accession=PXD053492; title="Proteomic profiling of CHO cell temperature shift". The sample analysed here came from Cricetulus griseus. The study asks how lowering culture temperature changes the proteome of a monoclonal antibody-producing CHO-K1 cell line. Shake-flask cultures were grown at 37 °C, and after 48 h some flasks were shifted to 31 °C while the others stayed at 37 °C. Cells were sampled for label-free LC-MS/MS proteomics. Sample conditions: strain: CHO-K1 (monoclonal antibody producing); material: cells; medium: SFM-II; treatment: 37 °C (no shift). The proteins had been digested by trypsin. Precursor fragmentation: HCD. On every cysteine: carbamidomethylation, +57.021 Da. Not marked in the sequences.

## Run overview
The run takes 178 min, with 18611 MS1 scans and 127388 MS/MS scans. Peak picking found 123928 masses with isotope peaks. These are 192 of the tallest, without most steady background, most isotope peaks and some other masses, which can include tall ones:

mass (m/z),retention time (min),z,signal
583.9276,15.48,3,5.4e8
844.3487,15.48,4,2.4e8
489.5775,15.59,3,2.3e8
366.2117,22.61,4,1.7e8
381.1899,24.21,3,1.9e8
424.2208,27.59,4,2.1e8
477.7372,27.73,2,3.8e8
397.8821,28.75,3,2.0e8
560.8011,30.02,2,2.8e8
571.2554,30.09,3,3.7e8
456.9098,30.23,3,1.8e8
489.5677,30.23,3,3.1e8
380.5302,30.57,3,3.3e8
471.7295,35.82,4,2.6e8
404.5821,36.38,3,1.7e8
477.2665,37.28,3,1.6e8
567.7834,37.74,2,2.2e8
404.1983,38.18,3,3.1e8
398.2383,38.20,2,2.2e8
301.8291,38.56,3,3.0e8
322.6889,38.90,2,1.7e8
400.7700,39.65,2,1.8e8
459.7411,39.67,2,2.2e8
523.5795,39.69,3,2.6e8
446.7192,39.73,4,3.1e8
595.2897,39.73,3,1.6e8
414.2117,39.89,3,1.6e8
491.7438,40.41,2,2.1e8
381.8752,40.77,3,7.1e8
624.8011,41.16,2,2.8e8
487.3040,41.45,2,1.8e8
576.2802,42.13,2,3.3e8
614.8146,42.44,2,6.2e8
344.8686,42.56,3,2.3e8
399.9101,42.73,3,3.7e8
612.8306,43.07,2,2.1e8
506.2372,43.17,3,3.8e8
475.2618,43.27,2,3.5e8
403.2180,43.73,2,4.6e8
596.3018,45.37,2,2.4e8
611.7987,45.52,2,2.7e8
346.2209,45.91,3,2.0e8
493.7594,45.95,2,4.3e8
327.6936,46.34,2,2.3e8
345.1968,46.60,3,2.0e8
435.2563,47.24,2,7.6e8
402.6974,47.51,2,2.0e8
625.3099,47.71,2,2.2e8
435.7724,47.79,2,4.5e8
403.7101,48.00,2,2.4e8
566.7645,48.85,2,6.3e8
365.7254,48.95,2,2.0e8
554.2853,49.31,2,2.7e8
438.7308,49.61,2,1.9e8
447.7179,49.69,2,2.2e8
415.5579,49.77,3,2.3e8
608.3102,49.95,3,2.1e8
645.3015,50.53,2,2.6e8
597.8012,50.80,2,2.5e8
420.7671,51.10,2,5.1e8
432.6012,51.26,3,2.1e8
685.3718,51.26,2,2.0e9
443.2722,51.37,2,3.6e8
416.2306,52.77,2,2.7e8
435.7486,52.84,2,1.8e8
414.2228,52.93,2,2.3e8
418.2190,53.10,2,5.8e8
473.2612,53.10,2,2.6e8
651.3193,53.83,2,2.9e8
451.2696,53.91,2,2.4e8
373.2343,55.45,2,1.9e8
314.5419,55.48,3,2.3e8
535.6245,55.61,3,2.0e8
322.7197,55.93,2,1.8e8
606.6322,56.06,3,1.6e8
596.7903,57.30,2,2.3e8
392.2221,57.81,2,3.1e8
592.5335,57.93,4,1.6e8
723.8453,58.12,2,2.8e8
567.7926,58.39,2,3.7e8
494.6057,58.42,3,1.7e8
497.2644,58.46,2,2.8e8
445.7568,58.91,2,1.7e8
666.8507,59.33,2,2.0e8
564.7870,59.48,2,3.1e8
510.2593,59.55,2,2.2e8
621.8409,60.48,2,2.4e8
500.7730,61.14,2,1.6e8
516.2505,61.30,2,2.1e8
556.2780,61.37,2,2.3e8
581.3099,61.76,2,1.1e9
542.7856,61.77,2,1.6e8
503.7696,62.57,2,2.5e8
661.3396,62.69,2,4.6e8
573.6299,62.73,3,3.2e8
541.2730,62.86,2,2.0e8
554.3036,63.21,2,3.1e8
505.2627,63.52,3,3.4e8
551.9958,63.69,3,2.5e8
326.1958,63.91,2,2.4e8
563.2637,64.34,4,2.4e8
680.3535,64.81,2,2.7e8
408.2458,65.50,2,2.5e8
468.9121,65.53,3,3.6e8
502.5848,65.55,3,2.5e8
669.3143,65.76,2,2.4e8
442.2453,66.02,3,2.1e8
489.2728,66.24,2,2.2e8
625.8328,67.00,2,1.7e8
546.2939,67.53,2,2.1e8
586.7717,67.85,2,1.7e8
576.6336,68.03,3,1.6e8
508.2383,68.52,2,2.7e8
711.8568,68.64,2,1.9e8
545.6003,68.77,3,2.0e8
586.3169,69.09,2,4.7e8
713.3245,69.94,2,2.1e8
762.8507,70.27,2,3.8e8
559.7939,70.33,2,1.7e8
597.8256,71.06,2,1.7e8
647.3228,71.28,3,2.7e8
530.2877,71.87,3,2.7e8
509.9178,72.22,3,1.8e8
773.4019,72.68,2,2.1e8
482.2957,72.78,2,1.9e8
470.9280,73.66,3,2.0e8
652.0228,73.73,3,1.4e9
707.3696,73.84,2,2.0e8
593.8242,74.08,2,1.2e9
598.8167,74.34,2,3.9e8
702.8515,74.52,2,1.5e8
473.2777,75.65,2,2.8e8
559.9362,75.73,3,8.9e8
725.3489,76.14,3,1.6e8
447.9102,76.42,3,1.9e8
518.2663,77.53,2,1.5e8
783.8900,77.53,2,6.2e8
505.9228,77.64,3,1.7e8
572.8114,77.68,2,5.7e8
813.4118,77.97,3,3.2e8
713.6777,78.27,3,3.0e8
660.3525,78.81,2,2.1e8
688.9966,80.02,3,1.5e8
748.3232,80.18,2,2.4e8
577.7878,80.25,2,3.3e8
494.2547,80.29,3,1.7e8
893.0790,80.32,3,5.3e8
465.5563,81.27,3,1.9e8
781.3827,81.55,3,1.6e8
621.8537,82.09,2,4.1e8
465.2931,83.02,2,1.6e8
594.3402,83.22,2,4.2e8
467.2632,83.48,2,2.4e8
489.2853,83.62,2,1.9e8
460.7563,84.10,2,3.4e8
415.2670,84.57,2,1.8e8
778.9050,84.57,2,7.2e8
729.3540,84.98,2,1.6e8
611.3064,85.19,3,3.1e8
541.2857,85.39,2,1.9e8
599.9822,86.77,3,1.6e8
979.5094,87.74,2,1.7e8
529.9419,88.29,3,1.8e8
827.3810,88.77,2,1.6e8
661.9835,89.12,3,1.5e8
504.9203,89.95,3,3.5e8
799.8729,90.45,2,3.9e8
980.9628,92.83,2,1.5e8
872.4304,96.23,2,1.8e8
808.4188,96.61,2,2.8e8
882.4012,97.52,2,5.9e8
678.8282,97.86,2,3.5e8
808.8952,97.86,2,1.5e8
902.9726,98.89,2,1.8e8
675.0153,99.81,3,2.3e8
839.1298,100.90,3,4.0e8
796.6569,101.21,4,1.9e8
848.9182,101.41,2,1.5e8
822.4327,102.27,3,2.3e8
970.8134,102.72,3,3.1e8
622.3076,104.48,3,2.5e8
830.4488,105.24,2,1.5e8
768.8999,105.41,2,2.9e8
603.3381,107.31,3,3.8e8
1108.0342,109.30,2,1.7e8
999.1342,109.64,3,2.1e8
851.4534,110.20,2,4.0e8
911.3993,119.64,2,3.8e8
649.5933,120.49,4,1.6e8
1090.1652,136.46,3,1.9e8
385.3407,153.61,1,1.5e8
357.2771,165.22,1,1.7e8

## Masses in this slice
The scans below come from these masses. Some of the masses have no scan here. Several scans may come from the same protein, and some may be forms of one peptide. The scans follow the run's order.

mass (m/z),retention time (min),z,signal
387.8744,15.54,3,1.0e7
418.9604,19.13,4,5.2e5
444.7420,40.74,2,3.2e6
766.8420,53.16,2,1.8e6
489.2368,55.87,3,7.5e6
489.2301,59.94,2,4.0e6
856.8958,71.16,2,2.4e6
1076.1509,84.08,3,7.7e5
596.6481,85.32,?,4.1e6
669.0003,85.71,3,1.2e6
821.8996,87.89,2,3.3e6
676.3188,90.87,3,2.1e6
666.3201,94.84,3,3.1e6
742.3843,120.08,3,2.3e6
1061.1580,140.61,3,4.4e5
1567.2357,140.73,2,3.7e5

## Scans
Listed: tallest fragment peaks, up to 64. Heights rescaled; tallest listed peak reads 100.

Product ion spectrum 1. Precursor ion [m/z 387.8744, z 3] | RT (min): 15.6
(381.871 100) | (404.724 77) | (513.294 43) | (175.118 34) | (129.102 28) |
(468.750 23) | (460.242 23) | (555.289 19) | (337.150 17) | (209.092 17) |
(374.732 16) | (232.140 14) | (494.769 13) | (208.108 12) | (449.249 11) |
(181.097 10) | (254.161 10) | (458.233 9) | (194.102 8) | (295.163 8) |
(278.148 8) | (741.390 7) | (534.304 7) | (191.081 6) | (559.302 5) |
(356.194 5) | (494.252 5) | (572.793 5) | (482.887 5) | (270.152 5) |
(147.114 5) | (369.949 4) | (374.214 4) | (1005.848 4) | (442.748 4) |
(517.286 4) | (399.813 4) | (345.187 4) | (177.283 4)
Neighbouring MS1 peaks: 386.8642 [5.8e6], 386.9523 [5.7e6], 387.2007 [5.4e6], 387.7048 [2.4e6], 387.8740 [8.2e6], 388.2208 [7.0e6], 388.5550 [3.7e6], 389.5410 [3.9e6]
Identified fragments:
175.118 → y1 +R
232.140 → y2 +G
181.097 → y3++ +E
458.233 → y4 +P
555.289 → y5 +P
278.148 → y5++
356.194 → y6++ +R
404.724 → y7++ +P
270.152 → y7+++
468.750 → y8++ +Q
517.286 → y9++ +P
345.187 → y9+++
494.252 → b9++
460.242 → y8-NH3++
208.108 → b2-H2O
209.092 → b2-NH3
337.150 → b3-NH3
295.163 → b5-H2O++
381.871 → precursor-H2O+++
254.161 → internal PR
Ranked matches:
1. QPQPRPPEGR (prob. 0.99)
From: Methionine--tRNA ligase, cytoplasmic (Mars1, G3HW44)

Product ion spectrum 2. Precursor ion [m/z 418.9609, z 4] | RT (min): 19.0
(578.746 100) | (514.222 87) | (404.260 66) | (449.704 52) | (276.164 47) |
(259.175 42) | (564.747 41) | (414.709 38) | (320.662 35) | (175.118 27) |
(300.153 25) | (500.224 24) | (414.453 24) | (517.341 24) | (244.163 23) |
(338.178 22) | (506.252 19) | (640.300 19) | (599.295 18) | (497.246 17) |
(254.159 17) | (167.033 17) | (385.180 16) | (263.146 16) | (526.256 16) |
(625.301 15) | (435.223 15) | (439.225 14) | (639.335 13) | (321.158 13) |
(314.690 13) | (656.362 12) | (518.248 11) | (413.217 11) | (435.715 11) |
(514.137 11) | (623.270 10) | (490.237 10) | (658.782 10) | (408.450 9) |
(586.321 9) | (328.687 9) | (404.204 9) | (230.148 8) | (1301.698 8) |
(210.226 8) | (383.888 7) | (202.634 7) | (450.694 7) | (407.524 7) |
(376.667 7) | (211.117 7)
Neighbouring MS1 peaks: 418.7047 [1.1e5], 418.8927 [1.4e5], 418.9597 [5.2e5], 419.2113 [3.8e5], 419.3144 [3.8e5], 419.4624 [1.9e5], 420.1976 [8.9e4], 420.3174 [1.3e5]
Identified fragments:
175.118 → y1 +R
276.164 → y2 +T
404.260 → y3 +K
202.634 → y3++
517.341 → y4 +L
259.175 → y4++
506.252 → y12+++
254.159 → b2 +RP
263.146 → b4++ +RD
320.662 → b5++ +D
385.180 → b6++ +E
449.704 → b7++ +E
514.222 → b8++ +E
578.746 → b9++ +E
314.690 → y5-H2O++
623.270 → y10-H2O++
376.667 → b6-NH3++
414.453 → precursor-H2O++++
414.709 → precursor-NH3++++
230.148 → internal KT
Ranked matches:
1. RPRDDEEEELKTR (prob. 0.99)
From: Beta-catenin-like protein 1 (Ctnnbl1, G3GXY1)

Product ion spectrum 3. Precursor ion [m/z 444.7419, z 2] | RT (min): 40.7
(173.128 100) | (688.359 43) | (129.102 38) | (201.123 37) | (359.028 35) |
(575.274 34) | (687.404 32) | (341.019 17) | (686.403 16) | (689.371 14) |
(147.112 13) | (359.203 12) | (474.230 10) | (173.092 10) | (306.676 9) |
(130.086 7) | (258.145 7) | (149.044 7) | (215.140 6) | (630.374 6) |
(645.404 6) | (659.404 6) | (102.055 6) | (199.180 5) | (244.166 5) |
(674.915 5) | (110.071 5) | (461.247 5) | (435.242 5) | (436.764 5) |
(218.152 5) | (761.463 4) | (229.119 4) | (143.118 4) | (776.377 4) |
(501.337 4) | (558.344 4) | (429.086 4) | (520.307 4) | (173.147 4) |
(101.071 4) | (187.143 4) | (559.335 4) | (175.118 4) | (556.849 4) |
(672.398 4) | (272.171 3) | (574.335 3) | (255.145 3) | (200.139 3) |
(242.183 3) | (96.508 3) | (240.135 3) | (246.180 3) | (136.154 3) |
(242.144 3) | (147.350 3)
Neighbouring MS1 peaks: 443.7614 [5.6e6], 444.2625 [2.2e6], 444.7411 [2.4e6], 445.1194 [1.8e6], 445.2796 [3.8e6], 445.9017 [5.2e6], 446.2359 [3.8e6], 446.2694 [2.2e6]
Identified fragments:
175.118 → y1 +R
272.171 → y2 +P
359.203 → y3 +S
474.230 → y4 +D
575.274 → y5 +T
688.359 → y6 +I
201.123 → b2 +SI
255.145 → y2-NH3
173.128 → a2
187.143 → internal IT-CO
215.140 → internal IT
Ranked matches:
1. SIITDSPR (prob. 0.99)
From: Beta-hexosaminidase (A0A8C2MQK0)

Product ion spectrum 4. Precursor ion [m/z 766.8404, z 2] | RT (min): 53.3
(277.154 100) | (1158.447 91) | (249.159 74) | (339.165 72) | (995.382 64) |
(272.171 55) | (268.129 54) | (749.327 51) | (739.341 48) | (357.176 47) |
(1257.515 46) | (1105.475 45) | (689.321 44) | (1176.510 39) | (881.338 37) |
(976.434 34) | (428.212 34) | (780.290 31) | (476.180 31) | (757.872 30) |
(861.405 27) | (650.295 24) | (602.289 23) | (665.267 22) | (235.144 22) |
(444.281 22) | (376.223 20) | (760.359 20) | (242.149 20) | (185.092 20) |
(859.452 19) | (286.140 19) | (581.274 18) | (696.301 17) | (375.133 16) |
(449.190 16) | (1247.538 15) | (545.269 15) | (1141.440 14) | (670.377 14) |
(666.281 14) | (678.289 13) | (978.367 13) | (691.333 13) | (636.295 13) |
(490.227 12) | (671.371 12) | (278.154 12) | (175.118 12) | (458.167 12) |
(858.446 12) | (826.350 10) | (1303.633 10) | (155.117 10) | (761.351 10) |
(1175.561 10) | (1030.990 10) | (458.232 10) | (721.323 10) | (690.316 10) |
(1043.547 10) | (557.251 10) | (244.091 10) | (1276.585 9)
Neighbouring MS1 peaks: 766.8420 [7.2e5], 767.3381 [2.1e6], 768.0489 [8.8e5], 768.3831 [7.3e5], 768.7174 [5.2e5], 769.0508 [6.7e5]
Identified fragments:
175.118 → y1 +R
272.171 → y2 +P
458.232 → y4 +GE
545.269 → y5 +S
602.289 → y6 +G
689.321 → y7 +S
760.359 → y8 +A
861.405 → y9 +T
976.434 → y10 +D
1105.475 → y11 +E
1176.510 → y12 +A
1247.538 → y13 +A
185.092 → b2 +(ac)-AA
286.140 → b3 +T
357.176 → b4 +A
428.212 → b5 +A
557.251 → b6 +E
666.281 → y14-NH3++
268.129 → b3-H2O
339.165 → b4-H2O
826.350 → b9-H2O
Ranked matches:
1. (ac)-AATAAEDTASGSGEPR (prob. 0.99)
From: Hypoxia-inducible factor 1-alpha inhibitor (A0A8C2MPU8)

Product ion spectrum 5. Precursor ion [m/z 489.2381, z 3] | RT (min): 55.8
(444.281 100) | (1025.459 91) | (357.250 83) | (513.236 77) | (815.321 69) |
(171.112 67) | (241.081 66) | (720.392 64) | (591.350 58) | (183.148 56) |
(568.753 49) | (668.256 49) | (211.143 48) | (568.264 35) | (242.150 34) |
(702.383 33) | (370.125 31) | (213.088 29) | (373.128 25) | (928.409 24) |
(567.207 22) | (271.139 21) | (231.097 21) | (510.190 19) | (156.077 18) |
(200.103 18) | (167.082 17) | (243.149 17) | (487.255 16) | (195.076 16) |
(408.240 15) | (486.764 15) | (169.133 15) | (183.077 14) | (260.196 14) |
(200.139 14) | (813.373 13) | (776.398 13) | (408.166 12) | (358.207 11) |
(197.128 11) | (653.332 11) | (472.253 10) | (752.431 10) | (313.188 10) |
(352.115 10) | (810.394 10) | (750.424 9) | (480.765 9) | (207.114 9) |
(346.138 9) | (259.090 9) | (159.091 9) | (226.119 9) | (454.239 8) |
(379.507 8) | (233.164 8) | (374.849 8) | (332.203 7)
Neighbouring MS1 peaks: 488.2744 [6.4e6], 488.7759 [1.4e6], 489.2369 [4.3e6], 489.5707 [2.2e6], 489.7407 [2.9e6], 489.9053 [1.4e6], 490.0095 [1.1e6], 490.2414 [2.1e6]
Identified fragments:
156.077 → y1 +H
373.128 → y3 +CG
510.190 → y4 +H
567.207 → y5 +G
668.256 → y6 +T
815.321 → y7 +F
408.166 → y7++
928.409 → y8 +L
1025.459 → y9 +P
513.236 → y9++
171.112 → b2 +GI
242.150 → b3 +A
313.188 → b4 +A
568.264 → y10-H2O++
568.753 → y10-NH3++
271.139 → internal AAQ
Ranked matches:
1. GIAAQPLFTGHCGH (prob. 0.99)
From: Beta-hexosaminidase (A0A8C2MQK0)

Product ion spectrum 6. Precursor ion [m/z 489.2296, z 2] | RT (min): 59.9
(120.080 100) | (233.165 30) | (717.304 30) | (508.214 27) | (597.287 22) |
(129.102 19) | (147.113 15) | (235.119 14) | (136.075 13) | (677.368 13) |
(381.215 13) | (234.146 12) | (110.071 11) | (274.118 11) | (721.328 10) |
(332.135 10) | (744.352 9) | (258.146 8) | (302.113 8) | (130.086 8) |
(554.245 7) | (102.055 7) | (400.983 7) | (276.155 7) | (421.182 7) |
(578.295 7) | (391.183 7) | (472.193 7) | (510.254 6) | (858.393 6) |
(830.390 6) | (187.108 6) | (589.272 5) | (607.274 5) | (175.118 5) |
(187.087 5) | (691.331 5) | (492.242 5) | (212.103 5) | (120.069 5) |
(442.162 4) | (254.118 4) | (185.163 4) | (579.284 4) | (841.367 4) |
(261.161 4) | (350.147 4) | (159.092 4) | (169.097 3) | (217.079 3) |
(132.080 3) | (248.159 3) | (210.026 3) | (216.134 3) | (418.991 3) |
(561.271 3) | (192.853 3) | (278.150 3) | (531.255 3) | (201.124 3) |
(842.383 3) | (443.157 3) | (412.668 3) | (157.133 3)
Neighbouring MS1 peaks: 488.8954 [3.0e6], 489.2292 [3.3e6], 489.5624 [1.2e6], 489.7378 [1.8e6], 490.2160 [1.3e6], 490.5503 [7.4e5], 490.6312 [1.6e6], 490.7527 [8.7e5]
Identified fragments:
147.113 → y1 +K
276.155 → y2 +E
391.183 → y3 +D
554.245 → y4 +Y
717.304 → y5 +Y
830.390 → y6 +L
261.161 → b2 +FL
129.102 → y1-H2O
130.086 → y1-NH3
258.146 → y2-H2O
350.147 → y5-H2O++
233.165 → a2
442.162 → internal YYD
102.055 → immonium E
120.080 → immonium F
136.075 → immonium Y
Ranked matches:
1. FLYYDEK (prob. 0.90)
From: Hypoxia-inducible factor 1-alpha inhibitor (A0A8C2MPU8)
Probable second peptide in the scan: HPDASVNFSEFSK [z=3] - y2 234.146, b2 235.119, y3 381.215, b4 421.182, b5 508.214, y4 510.254, y5 597.287, b7 721.328, y6 744.352

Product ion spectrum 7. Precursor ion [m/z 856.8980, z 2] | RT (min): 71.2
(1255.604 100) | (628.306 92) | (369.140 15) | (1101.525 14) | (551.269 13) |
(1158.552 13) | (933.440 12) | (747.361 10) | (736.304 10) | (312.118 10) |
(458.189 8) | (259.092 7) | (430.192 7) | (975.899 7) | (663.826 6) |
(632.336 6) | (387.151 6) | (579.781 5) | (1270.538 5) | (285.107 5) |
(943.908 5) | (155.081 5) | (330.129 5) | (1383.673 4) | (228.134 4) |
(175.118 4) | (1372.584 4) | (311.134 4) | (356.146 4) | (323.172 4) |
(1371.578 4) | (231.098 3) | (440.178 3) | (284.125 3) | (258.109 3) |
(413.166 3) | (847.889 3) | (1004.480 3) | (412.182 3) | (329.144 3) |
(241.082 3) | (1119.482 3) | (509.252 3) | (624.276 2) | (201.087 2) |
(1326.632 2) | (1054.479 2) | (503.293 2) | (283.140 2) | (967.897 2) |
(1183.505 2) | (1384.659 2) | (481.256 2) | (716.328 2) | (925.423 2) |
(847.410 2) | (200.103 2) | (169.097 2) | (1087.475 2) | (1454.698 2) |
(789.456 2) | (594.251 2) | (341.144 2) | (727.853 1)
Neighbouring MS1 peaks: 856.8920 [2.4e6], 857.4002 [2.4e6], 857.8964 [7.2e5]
Identified fragments:
175.118 → y1 +R
503.293 → y4 +SQL
632.336 → y5 +E
747.361 → y6 +D
933.440 → y7 +W
1004.480 → y8 +A
1101.525 → y9 +P
551.269 → y9++
1158.552 → y10 +G
579.781 → y10++
1255.604 → y11 +P
628.306 → y11++
1326.632 → y12 +A
663.826 → y12++
1383.673 → y13 +G
1454.698 → y14 +A
727.853 → y14++
259.092 → b2 +EE
330.129 → b3 +A
387.151 → b4 +G
458.189 → b5 +A
241.082 → b2-H2O
312.118 → b3-H2O
369.140 → b4-H2O
440.178 → b5-H2O
594.251 → b7-H2O
231.098 → a2
430.192 → a5
847.889 → precursor-H2O++
155.081 → internal PG
169.097 → internal AP
200.103 → internal AGA
201.087 → internal EA
258.109 → internal EAG
283.140 → internal GAPG
323.172 → internal APGP
329.144 → internal EAGA
509.252 → internal PGPAW
624.276 → internal PGPAWD
Ranked matches:
1. EEAGAPGPAWDESQLR (prob. 0.99)
From: Hypoxia-inducible factor 1-alpha inhibitor (A0A8C2MPU8)

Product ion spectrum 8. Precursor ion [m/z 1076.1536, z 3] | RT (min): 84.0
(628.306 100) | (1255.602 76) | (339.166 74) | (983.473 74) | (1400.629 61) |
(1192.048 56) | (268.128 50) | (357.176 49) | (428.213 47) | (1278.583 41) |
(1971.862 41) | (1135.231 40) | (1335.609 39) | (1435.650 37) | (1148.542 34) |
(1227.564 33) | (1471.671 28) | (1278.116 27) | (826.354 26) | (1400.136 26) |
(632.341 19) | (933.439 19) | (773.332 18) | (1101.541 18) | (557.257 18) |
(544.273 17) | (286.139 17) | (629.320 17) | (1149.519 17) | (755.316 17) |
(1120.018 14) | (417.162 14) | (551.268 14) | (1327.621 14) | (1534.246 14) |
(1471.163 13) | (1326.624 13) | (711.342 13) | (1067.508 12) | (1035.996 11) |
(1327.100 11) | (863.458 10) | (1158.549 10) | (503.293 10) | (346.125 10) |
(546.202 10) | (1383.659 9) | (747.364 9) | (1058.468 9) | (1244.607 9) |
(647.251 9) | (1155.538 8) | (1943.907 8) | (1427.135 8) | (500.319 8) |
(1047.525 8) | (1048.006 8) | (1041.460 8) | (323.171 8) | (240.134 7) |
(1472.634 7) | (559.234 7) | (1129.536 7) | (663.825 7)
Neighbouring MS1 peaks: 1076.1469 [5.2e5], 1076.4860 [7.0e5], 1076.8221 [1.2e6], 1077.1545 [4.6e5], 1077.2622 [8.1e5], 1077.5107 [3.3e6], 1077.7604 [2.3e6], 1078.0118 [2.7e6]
Against scan 4, this peptide measures about 1693.77 Da heavier. Recurring here: scan 4's b3, b4, b5 and b6.
Identified fragments:
503.293 → y4
632.341 → y5 +E
747.364 → y6 +D
933.439 → y7 +W
1101.541 → y9 +PA
551.268 → y9++
1158.549 → y10 +G
1255.602 → y11 +P
628.306 → y11++
1326.624 → y12 +A
663.825 → y12++
1383.659 → y13 +G
983.473 → y18++
1048.006 → y19++ +E
1120.018 → y21++ +SG
1148.542 → y22++ +G
1192.048 → y23++ +S
1227.564 → y24++ +A
1335.609 → y26++ +DT
1400.136 → y27++ +E
1435.650 → y28++ +A
1471.163 → y29++ +A
286.139 → b3 +(ac)-AAT
357.176 → b4 +A
428.213 → b5 +A
557.257 → b6 +E
773.332 → b8 +DT
1971.862 → b21
1067.508 → y20-H2O++
1327.100 → y26-NH3++
1427.135 → y28-NH3++
268.128 → b3-H2O
339.166 → b4-H2O
755.316 → b8-H2O
826.354 → b9-H2O
323.171 → internal APGP
346.125 → internal EDT
417.162 → internal AEDT
1327.621 → y12 isotope
1400.629 → y27++ isotope
1471.671 → y29++ isotope
Ranked matches:
1. (ac)-AATAAEDTASGSGEPREEAGAPGPAWDESQLR (prob. 0.99)
From: Hypoxia-inducible factor 1-alpha inhibitor (A0A8C2MPU8)

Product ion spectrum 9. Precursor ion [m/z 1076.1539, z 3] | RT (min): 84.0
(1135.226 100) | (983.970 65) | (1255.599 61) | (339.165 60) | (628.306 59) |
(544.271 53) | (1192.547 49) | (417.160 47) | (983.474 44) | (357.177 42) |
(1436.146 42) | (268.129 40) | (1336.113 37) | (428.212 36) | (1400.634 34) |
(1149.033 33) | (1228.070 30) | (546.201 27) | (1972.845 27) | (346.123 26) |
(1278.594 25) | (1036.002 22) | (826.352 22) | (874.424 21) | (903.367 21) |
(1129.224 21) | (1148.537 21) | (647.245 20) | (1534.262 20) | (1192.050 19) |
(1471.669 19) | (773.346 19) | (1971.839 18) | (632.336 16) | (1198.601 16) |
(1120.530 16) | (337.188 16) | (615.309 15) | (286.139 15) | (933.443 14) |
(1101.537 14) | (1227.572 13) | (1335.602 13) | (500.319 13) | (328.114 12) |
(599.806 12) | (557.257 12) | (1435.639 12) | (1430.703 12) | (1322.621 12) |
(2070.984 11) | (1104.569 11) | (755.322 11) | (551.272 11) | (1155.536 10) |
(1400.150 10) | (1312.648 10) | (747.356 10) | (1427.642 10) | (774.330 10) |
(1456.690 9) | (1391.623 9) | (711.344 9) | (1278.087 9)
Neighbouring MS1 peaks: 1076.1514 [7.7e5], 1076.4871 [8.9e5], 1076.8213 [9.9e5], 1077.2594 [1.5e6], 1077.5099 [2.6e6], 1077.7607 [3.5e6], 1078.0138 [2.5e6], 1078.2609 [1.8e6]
The same precursor as scan 8 and at about the same time. Recurring here: scan 8's y11++, y18++, y22++, y23++, y24++, y26++, y27++ and y28++.
Identified fragments:
632.336 → y5
747.356 → y6 +D
933.443 → y7 +W
1101.537 → y9 +PA
551.272 → y9++
1255.599 → y11 +PG
628.306 → y11++
983.474 → y18++
1148.537 → y22++
1192.050 → y23++ +S
1227.572 → y24++ +A
1278.087 → y25++ +T
1335.602 → y26++ +D
1400.150 → y27++ +E
1435.639 → y28++ +A
286.139 → b3 +(ac)-AAT
357.177 → b4 +A
428.212 → b5 +A
557.257 → b6 +E
773.346 → b8 +DT
1971.839 → b21
615.309 → y5-NH3
1391.623 → y27-NH3++
268.129 → b3-H2O
339.165 → b4-H2O
755.322 → b8-H2O
826.352 → b9-H2O
328.114 → internal EDT-H2O
346.123 → internal EDT
417.160 → internal AEDT
983.970 → y18++ isotope
1149.033 → y22++ isotope
1192.547 → y23++ isotope
1228.070 → y24++ isotope
1278.594 → y25++ isotope
1336.113 → y26++ isotope
1972.845 → b21 isotope
Ranked matches:
1. (ac)-AATAAEDTASGSGEPREEAGAPGPAWDESQLR (prob. 0.90)
From: Hypoxia-inducible factor 1-alpha inhibitor (A0A8C2MPU8)

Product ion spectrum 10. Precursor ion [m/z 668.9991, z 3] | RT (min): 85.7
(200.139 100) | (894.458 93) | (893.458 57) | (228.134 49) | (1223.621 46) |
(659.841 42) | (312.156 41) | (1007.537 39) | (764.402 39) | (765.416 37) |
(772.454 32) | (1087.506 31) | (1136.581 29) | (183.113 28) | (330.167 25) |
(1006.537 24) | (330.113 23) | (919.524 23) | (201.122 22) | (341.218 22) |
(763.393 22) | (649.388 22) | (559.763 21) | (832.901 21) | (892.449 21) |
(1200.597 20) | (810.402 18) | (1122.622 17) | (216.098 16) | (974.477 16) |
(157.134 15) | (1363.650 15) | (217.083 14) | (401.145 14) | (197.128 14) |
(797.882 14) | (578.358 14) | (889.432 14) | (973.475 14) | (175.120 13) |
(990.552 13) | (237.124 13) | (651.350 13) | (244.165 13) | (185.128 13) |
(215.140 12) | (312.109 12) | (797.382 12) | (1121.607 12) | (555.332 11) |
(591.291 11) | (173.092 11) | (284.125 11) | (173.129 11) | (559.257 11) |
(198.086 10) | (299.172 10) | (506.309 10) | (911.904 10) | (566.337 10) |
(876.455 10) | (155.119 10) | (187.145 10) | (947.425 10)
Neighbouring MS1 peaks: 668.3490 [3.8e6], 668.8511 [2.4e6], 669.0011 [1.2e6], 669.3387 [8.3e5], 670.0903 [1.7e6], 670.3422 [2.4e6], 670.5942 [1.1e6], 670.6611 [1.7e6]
Identified fragments:
566.337 → y5
810.402 → y7 +ED
973.475 → y8 +Y
1087.506 → y9 +N
1200.597 → y10 +L
1363.650 → y11 +Y
797.382 → y13++ +TE
832.901 → y14++ +A
889.432 → y15++ +I
228.134 → b2 +NL
341.218 → b3 +I
200.139 → a2
797.882 → y13++ isotope
974.477 → y8 isotope
Ranked matches:
1. NLIATEYLNYEDGKFSK (prob. 0.99)
From: Methionine--tRNA ligase, cytoplasmic (Mars1, G3HW44)

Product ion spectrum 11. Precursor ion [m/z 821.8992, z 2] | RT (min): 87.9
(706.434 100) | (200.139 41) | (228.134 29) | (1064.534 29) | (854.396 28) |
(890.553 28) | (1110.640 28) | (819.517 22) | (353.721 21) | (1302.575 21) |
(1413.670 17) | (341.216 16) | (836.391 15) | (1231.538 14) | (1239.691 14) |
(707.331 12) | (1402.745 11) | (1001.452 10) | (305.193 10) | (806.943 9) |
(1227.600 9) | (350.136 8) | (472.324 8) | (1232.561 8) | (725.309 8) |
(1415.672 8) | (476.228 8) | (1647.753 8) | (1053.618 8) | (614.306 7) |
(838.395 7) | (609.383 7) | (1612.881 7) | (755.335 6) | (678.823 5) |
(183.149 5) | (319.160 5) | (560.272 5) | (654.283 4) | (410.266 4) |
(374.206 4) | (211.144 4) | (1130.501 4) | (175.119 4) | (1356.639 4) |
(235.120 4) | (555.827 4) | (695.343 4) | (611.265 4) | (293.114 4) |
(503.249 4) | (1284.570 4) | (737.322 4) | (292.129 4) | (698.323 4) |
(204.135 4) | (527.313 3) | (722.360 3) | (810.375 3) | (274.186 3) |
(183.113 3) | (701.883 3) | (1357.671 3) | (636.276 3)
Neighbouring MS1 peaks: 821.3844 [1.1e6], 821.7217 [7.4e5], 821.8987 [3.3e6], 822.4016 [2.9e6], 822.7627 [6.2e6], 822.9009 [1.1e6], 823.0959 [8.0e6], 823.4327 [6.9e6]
Relative to scan 10, this peptide measures about 362.19 Da lighter. Shared peaks include that scan's b2 and b3. Shifted by that mass: scan 10's y9 to 725.309 (y6 here), y10 to 838.395 (y7 here), y11 to 1001.452 (y8 here).
Identified fragments:
204.135 → y2 +GK
319.160 → y3 +D
611.265 → y5 +YE
725.309 → y6 +N
838.395 → y7 +L
1001.452 → y8 +Y
1130.501 → y9 +E
1231.538 → y10 +T
1302.575 → y11 +A
1415.672 → y12 +I
228.134 → b2 +NL
341.216 → b3 +I
1284.570 → y11-H2O
200.139 → a2
Ranked matches:
1. NLIATEYLNYEDGK (prob. 0.99)
From: Methionine--tRNA ligase, cytoplasmic (Mars1, G3HW44)

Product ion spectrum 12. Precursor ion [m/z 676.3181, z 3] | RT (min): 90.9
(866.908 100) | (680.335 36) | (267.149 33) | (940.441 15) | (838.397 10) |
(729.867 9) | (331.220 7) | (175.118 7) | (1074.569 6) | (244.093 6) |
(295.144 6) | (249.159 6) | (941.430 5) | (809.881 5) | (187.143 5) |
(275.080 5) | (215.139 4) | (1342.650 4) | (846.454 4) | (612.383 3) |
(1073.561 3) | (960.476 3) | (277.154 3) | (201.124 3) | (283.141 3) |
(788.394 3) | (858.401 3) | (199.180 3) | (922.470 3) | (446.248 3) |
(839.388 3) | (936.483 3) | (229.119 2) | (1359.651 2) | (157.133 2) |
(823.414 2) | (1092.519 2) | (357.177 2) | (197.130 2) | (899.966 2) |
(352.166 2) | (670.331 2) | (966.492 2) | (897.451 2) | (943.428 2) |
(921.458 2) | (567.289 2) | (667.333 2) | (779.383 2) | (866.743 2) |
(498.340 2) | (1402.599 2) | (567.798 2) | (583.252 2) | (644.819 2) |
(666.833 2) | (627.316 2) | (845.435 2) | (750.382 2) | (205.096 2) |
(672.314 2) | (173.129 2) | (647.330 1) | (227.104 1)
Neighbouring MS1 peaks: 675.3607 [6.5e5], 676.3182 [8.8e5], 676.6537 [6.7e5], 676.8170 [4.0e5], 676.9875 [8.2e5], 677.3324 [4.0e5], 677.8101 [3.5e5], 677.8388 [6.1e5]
Identified fragments:
175.118 → y1 +R
331.220 → y2 +R
446.248 → y3 +D
567.289 → y9++
1359.651 → y11 +PE
680.335 → y11++
729.867 → y12++ +V
809.881 → y13++ +C
838.397 → y14++ +G
866.908 → y15++ +G
940.441 → y16++ +F
295.144 → b2 +FF
352.166 → b3 +G
672.314 → y5-NH3
1342.650 → y11-NH3
858.401 → y15-NH3++
267.149 → a2
187.143 → internal LT-CO
197.130 → internal VP
205.096 → internal FG
215.139 → internal LT
227.104 → internal PE
244.093 → internal QD
275.080 → internal GGC
Ranked matches:
1. FFGGCVPEMVLTQDDRR (prob. 0.99)
From: Methionine--tRNA ligase, cytoplasmic (Mars1, G3HW44)

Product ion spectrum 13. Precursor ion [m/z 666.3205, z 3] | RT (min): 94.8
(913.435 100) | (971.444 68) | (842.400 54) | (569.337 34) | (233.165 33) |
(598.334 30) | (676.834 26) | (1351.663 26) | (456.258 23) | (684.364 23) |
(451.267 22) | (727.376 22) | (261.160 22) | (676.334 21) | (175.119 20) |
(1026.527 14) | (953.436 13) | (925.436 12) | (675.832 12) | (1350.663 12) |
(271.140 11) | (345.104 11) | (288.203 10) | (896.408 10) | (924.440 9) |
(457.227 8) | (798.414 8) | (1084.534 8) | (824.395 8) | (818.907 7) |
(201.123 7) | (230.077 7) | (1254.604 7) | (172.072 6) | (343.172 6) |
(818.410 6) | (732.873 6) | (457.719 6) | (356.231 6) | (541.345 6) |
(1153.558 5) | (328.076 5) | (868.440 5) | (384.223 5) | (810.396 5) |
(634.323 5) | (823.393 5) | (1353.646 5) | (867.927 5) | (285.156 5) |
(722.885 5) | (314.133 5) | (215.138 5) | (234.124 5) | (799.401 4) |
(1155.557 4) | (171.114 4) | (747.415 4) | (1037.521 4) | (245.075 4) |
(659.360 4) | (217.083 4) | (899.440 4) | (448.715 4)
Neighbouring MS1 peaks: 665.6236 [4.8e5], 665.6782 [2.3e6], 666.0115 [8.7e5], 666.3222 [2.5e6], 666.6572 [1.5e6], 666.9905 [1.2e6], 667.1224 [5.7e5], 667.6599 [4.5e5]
Identified fragments:
175.119 → y1 +R
288.203 → y2 +L
451.267 → y3 +Y
598.334 → y4 +F
727.376 → y5 +E
842.400 → y6 +D
971.444 → y7 +E
1084.534 → y8 +L
343.172 → b3 +RGE
456.258 → b4 +I
569.337 → b5 +I
684.364 → b6 +D
798.414 → b7 +N
913.435 → b8 +D
457.227 → b8++
1026.527 → b9 +L
1155.557 → b10 +E
824.395 → y6-H2O
953.436 → y7-H2O
818.907 → y13-H2O++
896.408 → b8-NH3
448.715 → b8-NH3++
541.345 → a5
217.083 → internal ED-CO
230.077 → internal DN
245.075 → internal ED
345.104 → internal DND
Ranked matches:
1. RGEIIDNDLEDEFYLR (prob. 0.99)
From: Beta-catenin-like protein 1 (Ctnnbl1, G3GXY1)

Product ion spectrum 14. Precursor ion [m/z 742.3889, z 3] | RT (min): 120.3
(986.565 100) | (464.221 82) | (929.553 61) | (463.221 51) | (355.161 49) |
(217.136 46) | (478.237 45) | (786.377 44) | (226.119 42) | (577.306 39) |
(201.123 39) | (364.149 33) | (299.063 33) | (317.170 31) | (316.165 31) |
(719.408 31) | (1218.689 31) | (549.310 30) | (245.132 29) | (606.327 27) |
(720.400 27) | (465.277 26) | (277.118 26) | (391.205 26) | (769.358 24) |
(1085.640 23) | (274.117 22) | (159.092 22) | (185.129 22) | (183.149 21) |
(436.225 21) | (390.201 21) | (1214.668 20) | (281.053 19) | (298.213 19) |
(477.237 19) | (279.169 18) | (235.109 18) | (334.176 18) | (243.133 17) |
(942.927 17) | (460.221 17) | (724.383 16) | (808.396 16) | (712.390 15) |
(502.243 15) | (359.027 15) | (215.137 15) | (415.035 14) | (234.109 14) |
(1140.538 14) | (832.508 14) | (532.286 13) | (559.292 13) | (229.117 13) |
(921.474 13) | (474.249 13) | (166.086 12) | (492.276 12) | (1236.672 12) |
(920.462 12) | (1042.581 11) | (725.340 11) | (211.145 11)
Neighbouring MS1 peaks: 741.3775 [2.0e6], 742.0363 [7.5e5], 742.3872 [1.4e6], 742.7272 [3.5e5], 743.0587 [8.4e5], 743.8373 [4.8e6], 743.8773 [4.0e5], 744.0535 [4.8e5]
Identified fragments:
492.276 → y4
606.327 → y5 +N
719.408 → y6 +L
832.508 → y7 +L
929.553 → y8 +P
465.277 → y8++
986.565 → y9 +G
1085.640 → y10 +V
1214.668 → y11 +E
720.400 → y13++ +PQ
245.132 → b2 +ML
786.377 → b8
1140.538 → b11 +PQE
769.358 → b8-NH3
217.136 → a2
355.161 → internal PQE
460.221 → internal LNTM
Ranked matches:
1. MLGEALGNPQEVGPLLNTMIK (prob. 0.99)
From: Hypoxia-inducible factor 1-alpha inhibitor (A0A8C2MPU8)

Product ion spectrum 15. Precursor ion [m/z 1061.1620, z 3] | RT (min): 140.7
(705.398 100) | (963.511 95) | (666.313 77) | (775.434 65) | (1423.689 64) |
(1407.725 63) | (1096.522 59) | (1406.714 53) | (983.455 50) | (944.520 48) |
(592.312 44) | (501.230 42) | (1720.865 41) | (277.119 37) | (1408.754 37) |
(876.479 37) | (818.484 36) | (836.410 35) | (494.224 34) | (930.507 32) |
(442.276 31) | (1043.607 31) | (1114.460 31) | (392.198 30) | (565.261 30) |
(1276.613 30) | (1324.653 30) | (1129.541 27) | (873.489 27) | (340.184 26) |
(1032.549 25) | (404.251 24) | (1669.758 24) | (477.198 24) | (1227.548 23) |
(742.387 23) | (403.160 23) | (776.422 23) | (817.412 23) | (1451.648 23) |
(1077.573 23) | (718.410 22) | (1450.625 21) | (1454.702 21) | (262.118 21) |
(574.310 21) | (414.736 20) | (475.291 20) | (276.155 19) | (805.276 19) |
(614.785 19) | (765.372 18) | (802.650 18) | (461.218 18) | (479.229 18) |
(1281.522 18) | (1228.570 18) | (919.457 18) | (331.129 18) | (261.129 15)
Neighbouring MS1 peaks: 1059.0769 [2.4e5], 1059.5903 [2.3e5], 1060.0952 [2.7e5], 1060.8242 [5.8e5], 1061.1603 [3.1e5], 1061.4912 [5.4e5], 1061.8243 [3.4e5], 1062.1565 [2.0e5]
Identified fragments:
276.155 → y2 +EK
494.224 → y3 +W(diox)
565.261 → y4 +A
666.313 → y5 +T
765.372 → y6 +V
836.410 → y7 +A
983.455 → y8 +M(ox)
1096.522 → y9 +L
1324.653 → y11 +DI
1669.758 → y14 +SEE
501.230 → b5
1114.460 → b10
1227.548 → b11 +L
477.198 → y3-NH3
919.457 → y8-CH4SO
Ranked matches:
1. AVSNEPEEEELATLSEEDILM(ox)AVTAW(diox)EK (prob. 0.40)
From: Methionine--tRNA ligase, cytoplasmic (Mars1, G3HW44), if the peptide is right

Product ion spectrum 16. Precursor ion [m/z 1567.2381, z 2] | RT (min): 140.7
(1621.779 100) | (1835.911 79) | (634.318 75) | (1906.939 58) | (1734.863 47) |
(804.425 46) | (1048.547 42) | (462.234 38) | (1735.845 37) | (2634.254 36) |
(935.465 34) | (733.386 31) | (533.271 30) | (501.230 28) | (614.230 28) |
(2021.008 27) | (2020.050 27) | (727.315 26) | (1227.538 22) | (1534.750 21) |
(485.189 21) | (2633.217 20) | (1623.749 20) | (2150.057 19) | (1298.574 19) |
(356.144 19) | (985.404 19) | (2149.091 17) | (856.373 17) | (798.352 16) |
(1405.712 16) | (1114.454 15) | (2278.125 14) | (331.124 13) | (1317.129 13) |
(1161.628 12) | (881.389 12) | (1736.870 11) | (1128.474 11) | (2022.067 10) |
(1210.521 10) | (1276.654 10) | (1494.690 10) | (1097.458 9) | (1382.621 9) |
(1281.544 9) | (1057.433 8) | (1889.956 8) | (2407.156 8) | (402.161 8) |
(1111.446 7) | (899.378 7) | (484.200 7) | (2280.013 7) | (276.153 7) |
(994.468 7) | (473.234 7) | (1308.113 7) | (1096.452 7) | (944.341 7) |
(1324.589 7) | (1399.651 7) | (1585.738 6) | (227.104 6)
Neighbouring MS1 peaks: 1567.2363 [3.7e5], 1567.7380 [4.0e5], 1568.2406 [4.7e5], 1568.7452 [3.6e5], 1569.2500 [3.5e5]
Identified fragments:
276.153 → y2 +EK
462.234 → y3 +W
533.271 → y4 +A
634.318 → y5 +T
733.386 → y6 +V
804.425 → y7 +A
935.465 → y8 +M
1048.547 → y9 +L
1161.628 → y10 +I
1276.654 → y11 +D
1405.712 → y12 +E
1534.750 → y13 +E
1621.779 → y14 +S
1734.863 → y15 +L
1835.911 → y16 +T
1906.939 → y17 +A
2020.050 → y18 +L
2149.091 → y19 +E
2278.125 → y20 +E
2407.156 → y21 +E
1317.129 → y23++ +PE
501.230 → b5
856.373 → b8 +PEE
985.404 → b9 +E
1114.454 → b10 +E
1227.538 → b11 +L
1298.574 → b12 +A
1308.113 → y23-H2O++
484.200 → b5-NH3
1096.452 → b10-H2O
1210.521 → b11-NH3
1281.544 → b12-NH3
1494.690 → b14-H2O
473.234 → a5
227.104 → internal EP
331.124 → internal SNE
356.144 → internal EPE
485.189 → internal EPEE
614.230 → internal PEEEE
727.315 → internal PEEEEL
Ranked matches:
1. AVSNEPEEEELATLSEEDILMAVTAWEK (prob. 0.99)
From: Methionine--tRNA ligase, cytoplasmic (Mars1, G3HW44)

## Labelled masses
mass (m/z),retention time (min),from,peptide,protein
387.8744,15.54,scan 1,QPQPRPPEGR,Mars1
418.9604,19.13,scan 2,RPRDDEEEELKTR,Ctnnbl1
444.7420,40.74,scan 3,SIITDSPR,Beta-hexosaminidase (A0A8C2MQK0)
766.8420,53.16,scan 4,(ac)-AATAAEDTASGSGEPR,Hypoxia-inducible factor 1-alpha inhibitor (A0A8C2MPU8)
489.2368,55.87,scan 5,GIAAQPLFTGHCGH,Beta-hexosaminidase (A0A8C2MQK0)
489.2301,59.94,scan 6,FLYYDEK,Hypoxia-inducible factor 1-alpha inhibitor (A0A8C2MPU8)
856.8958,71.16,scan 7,EEAGAPGPAWDESQLR,Hypoxia-inducible factor 1-alpha inhibitor (A0A8C2MPU8)
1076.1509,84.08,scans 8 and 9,(ac)-AATAAEDTASGSGEPREEAGAPGPAWDESQLR,Hypoxia-inducible factor 1-alpha inhibitor (A0A8C2MPU8)
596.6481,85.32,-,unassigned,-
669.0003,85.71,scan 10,NLIATEYLNYEDGKFSK,Mars1
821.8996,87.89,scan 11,NLIATEYLNYEDGK,Mars1
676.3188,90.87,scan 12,FFGGCVPEMVLTQDDRR,Mars1
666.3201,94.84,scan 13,RGEIIDNDLEDEFYLR,Ctnnbl1
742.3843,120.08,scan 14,MLGEALGNPQEVGPLLNTMIK,Hypoxia-inducible factor 1-alpha inhibitor (A0A8C2MPU8)
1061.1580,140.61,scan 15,AVSNEPEEEELATLSEEDILM(ox)AVTAW(diox)EK (only a guess),"Mars1, if the peptide is right"
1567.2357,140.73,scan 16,AVSNEPEEEELATLSEEDILMAVTAWEK,Mars1

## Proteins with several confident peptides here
- Scans 1, 10, 11, 12 and 16: 5 peptides of Methionine--tRNA ligase, cytoplasmic (Mars1, G3HW44). These scans cover residues 205-242, 580-596 and 664-680 of its 908 residues. Scan 15 may belong here too.
- Scans 2 and 13: 2 peptides of Beta-catenin-like protein 1 (Ctnnbl1, G3GXY1). These scans cover residues 17-29 and 469-484 of its 563 residues.
- Scans 3 and 5: 2 peptides of Beta-hexosaminidase (A0A8C2MQK0). These scans cover residues 173-180 and 521-534 of its 534 residues.
- Scans 4, 6, 7, 8, 9 and 14: 5 peptides of Hypoxia-inducible factor 1-alpha inhibitor (A0A8C2MPU8). These scans cover residues 2-33, 100-106 and 325-345 of its 349 residues.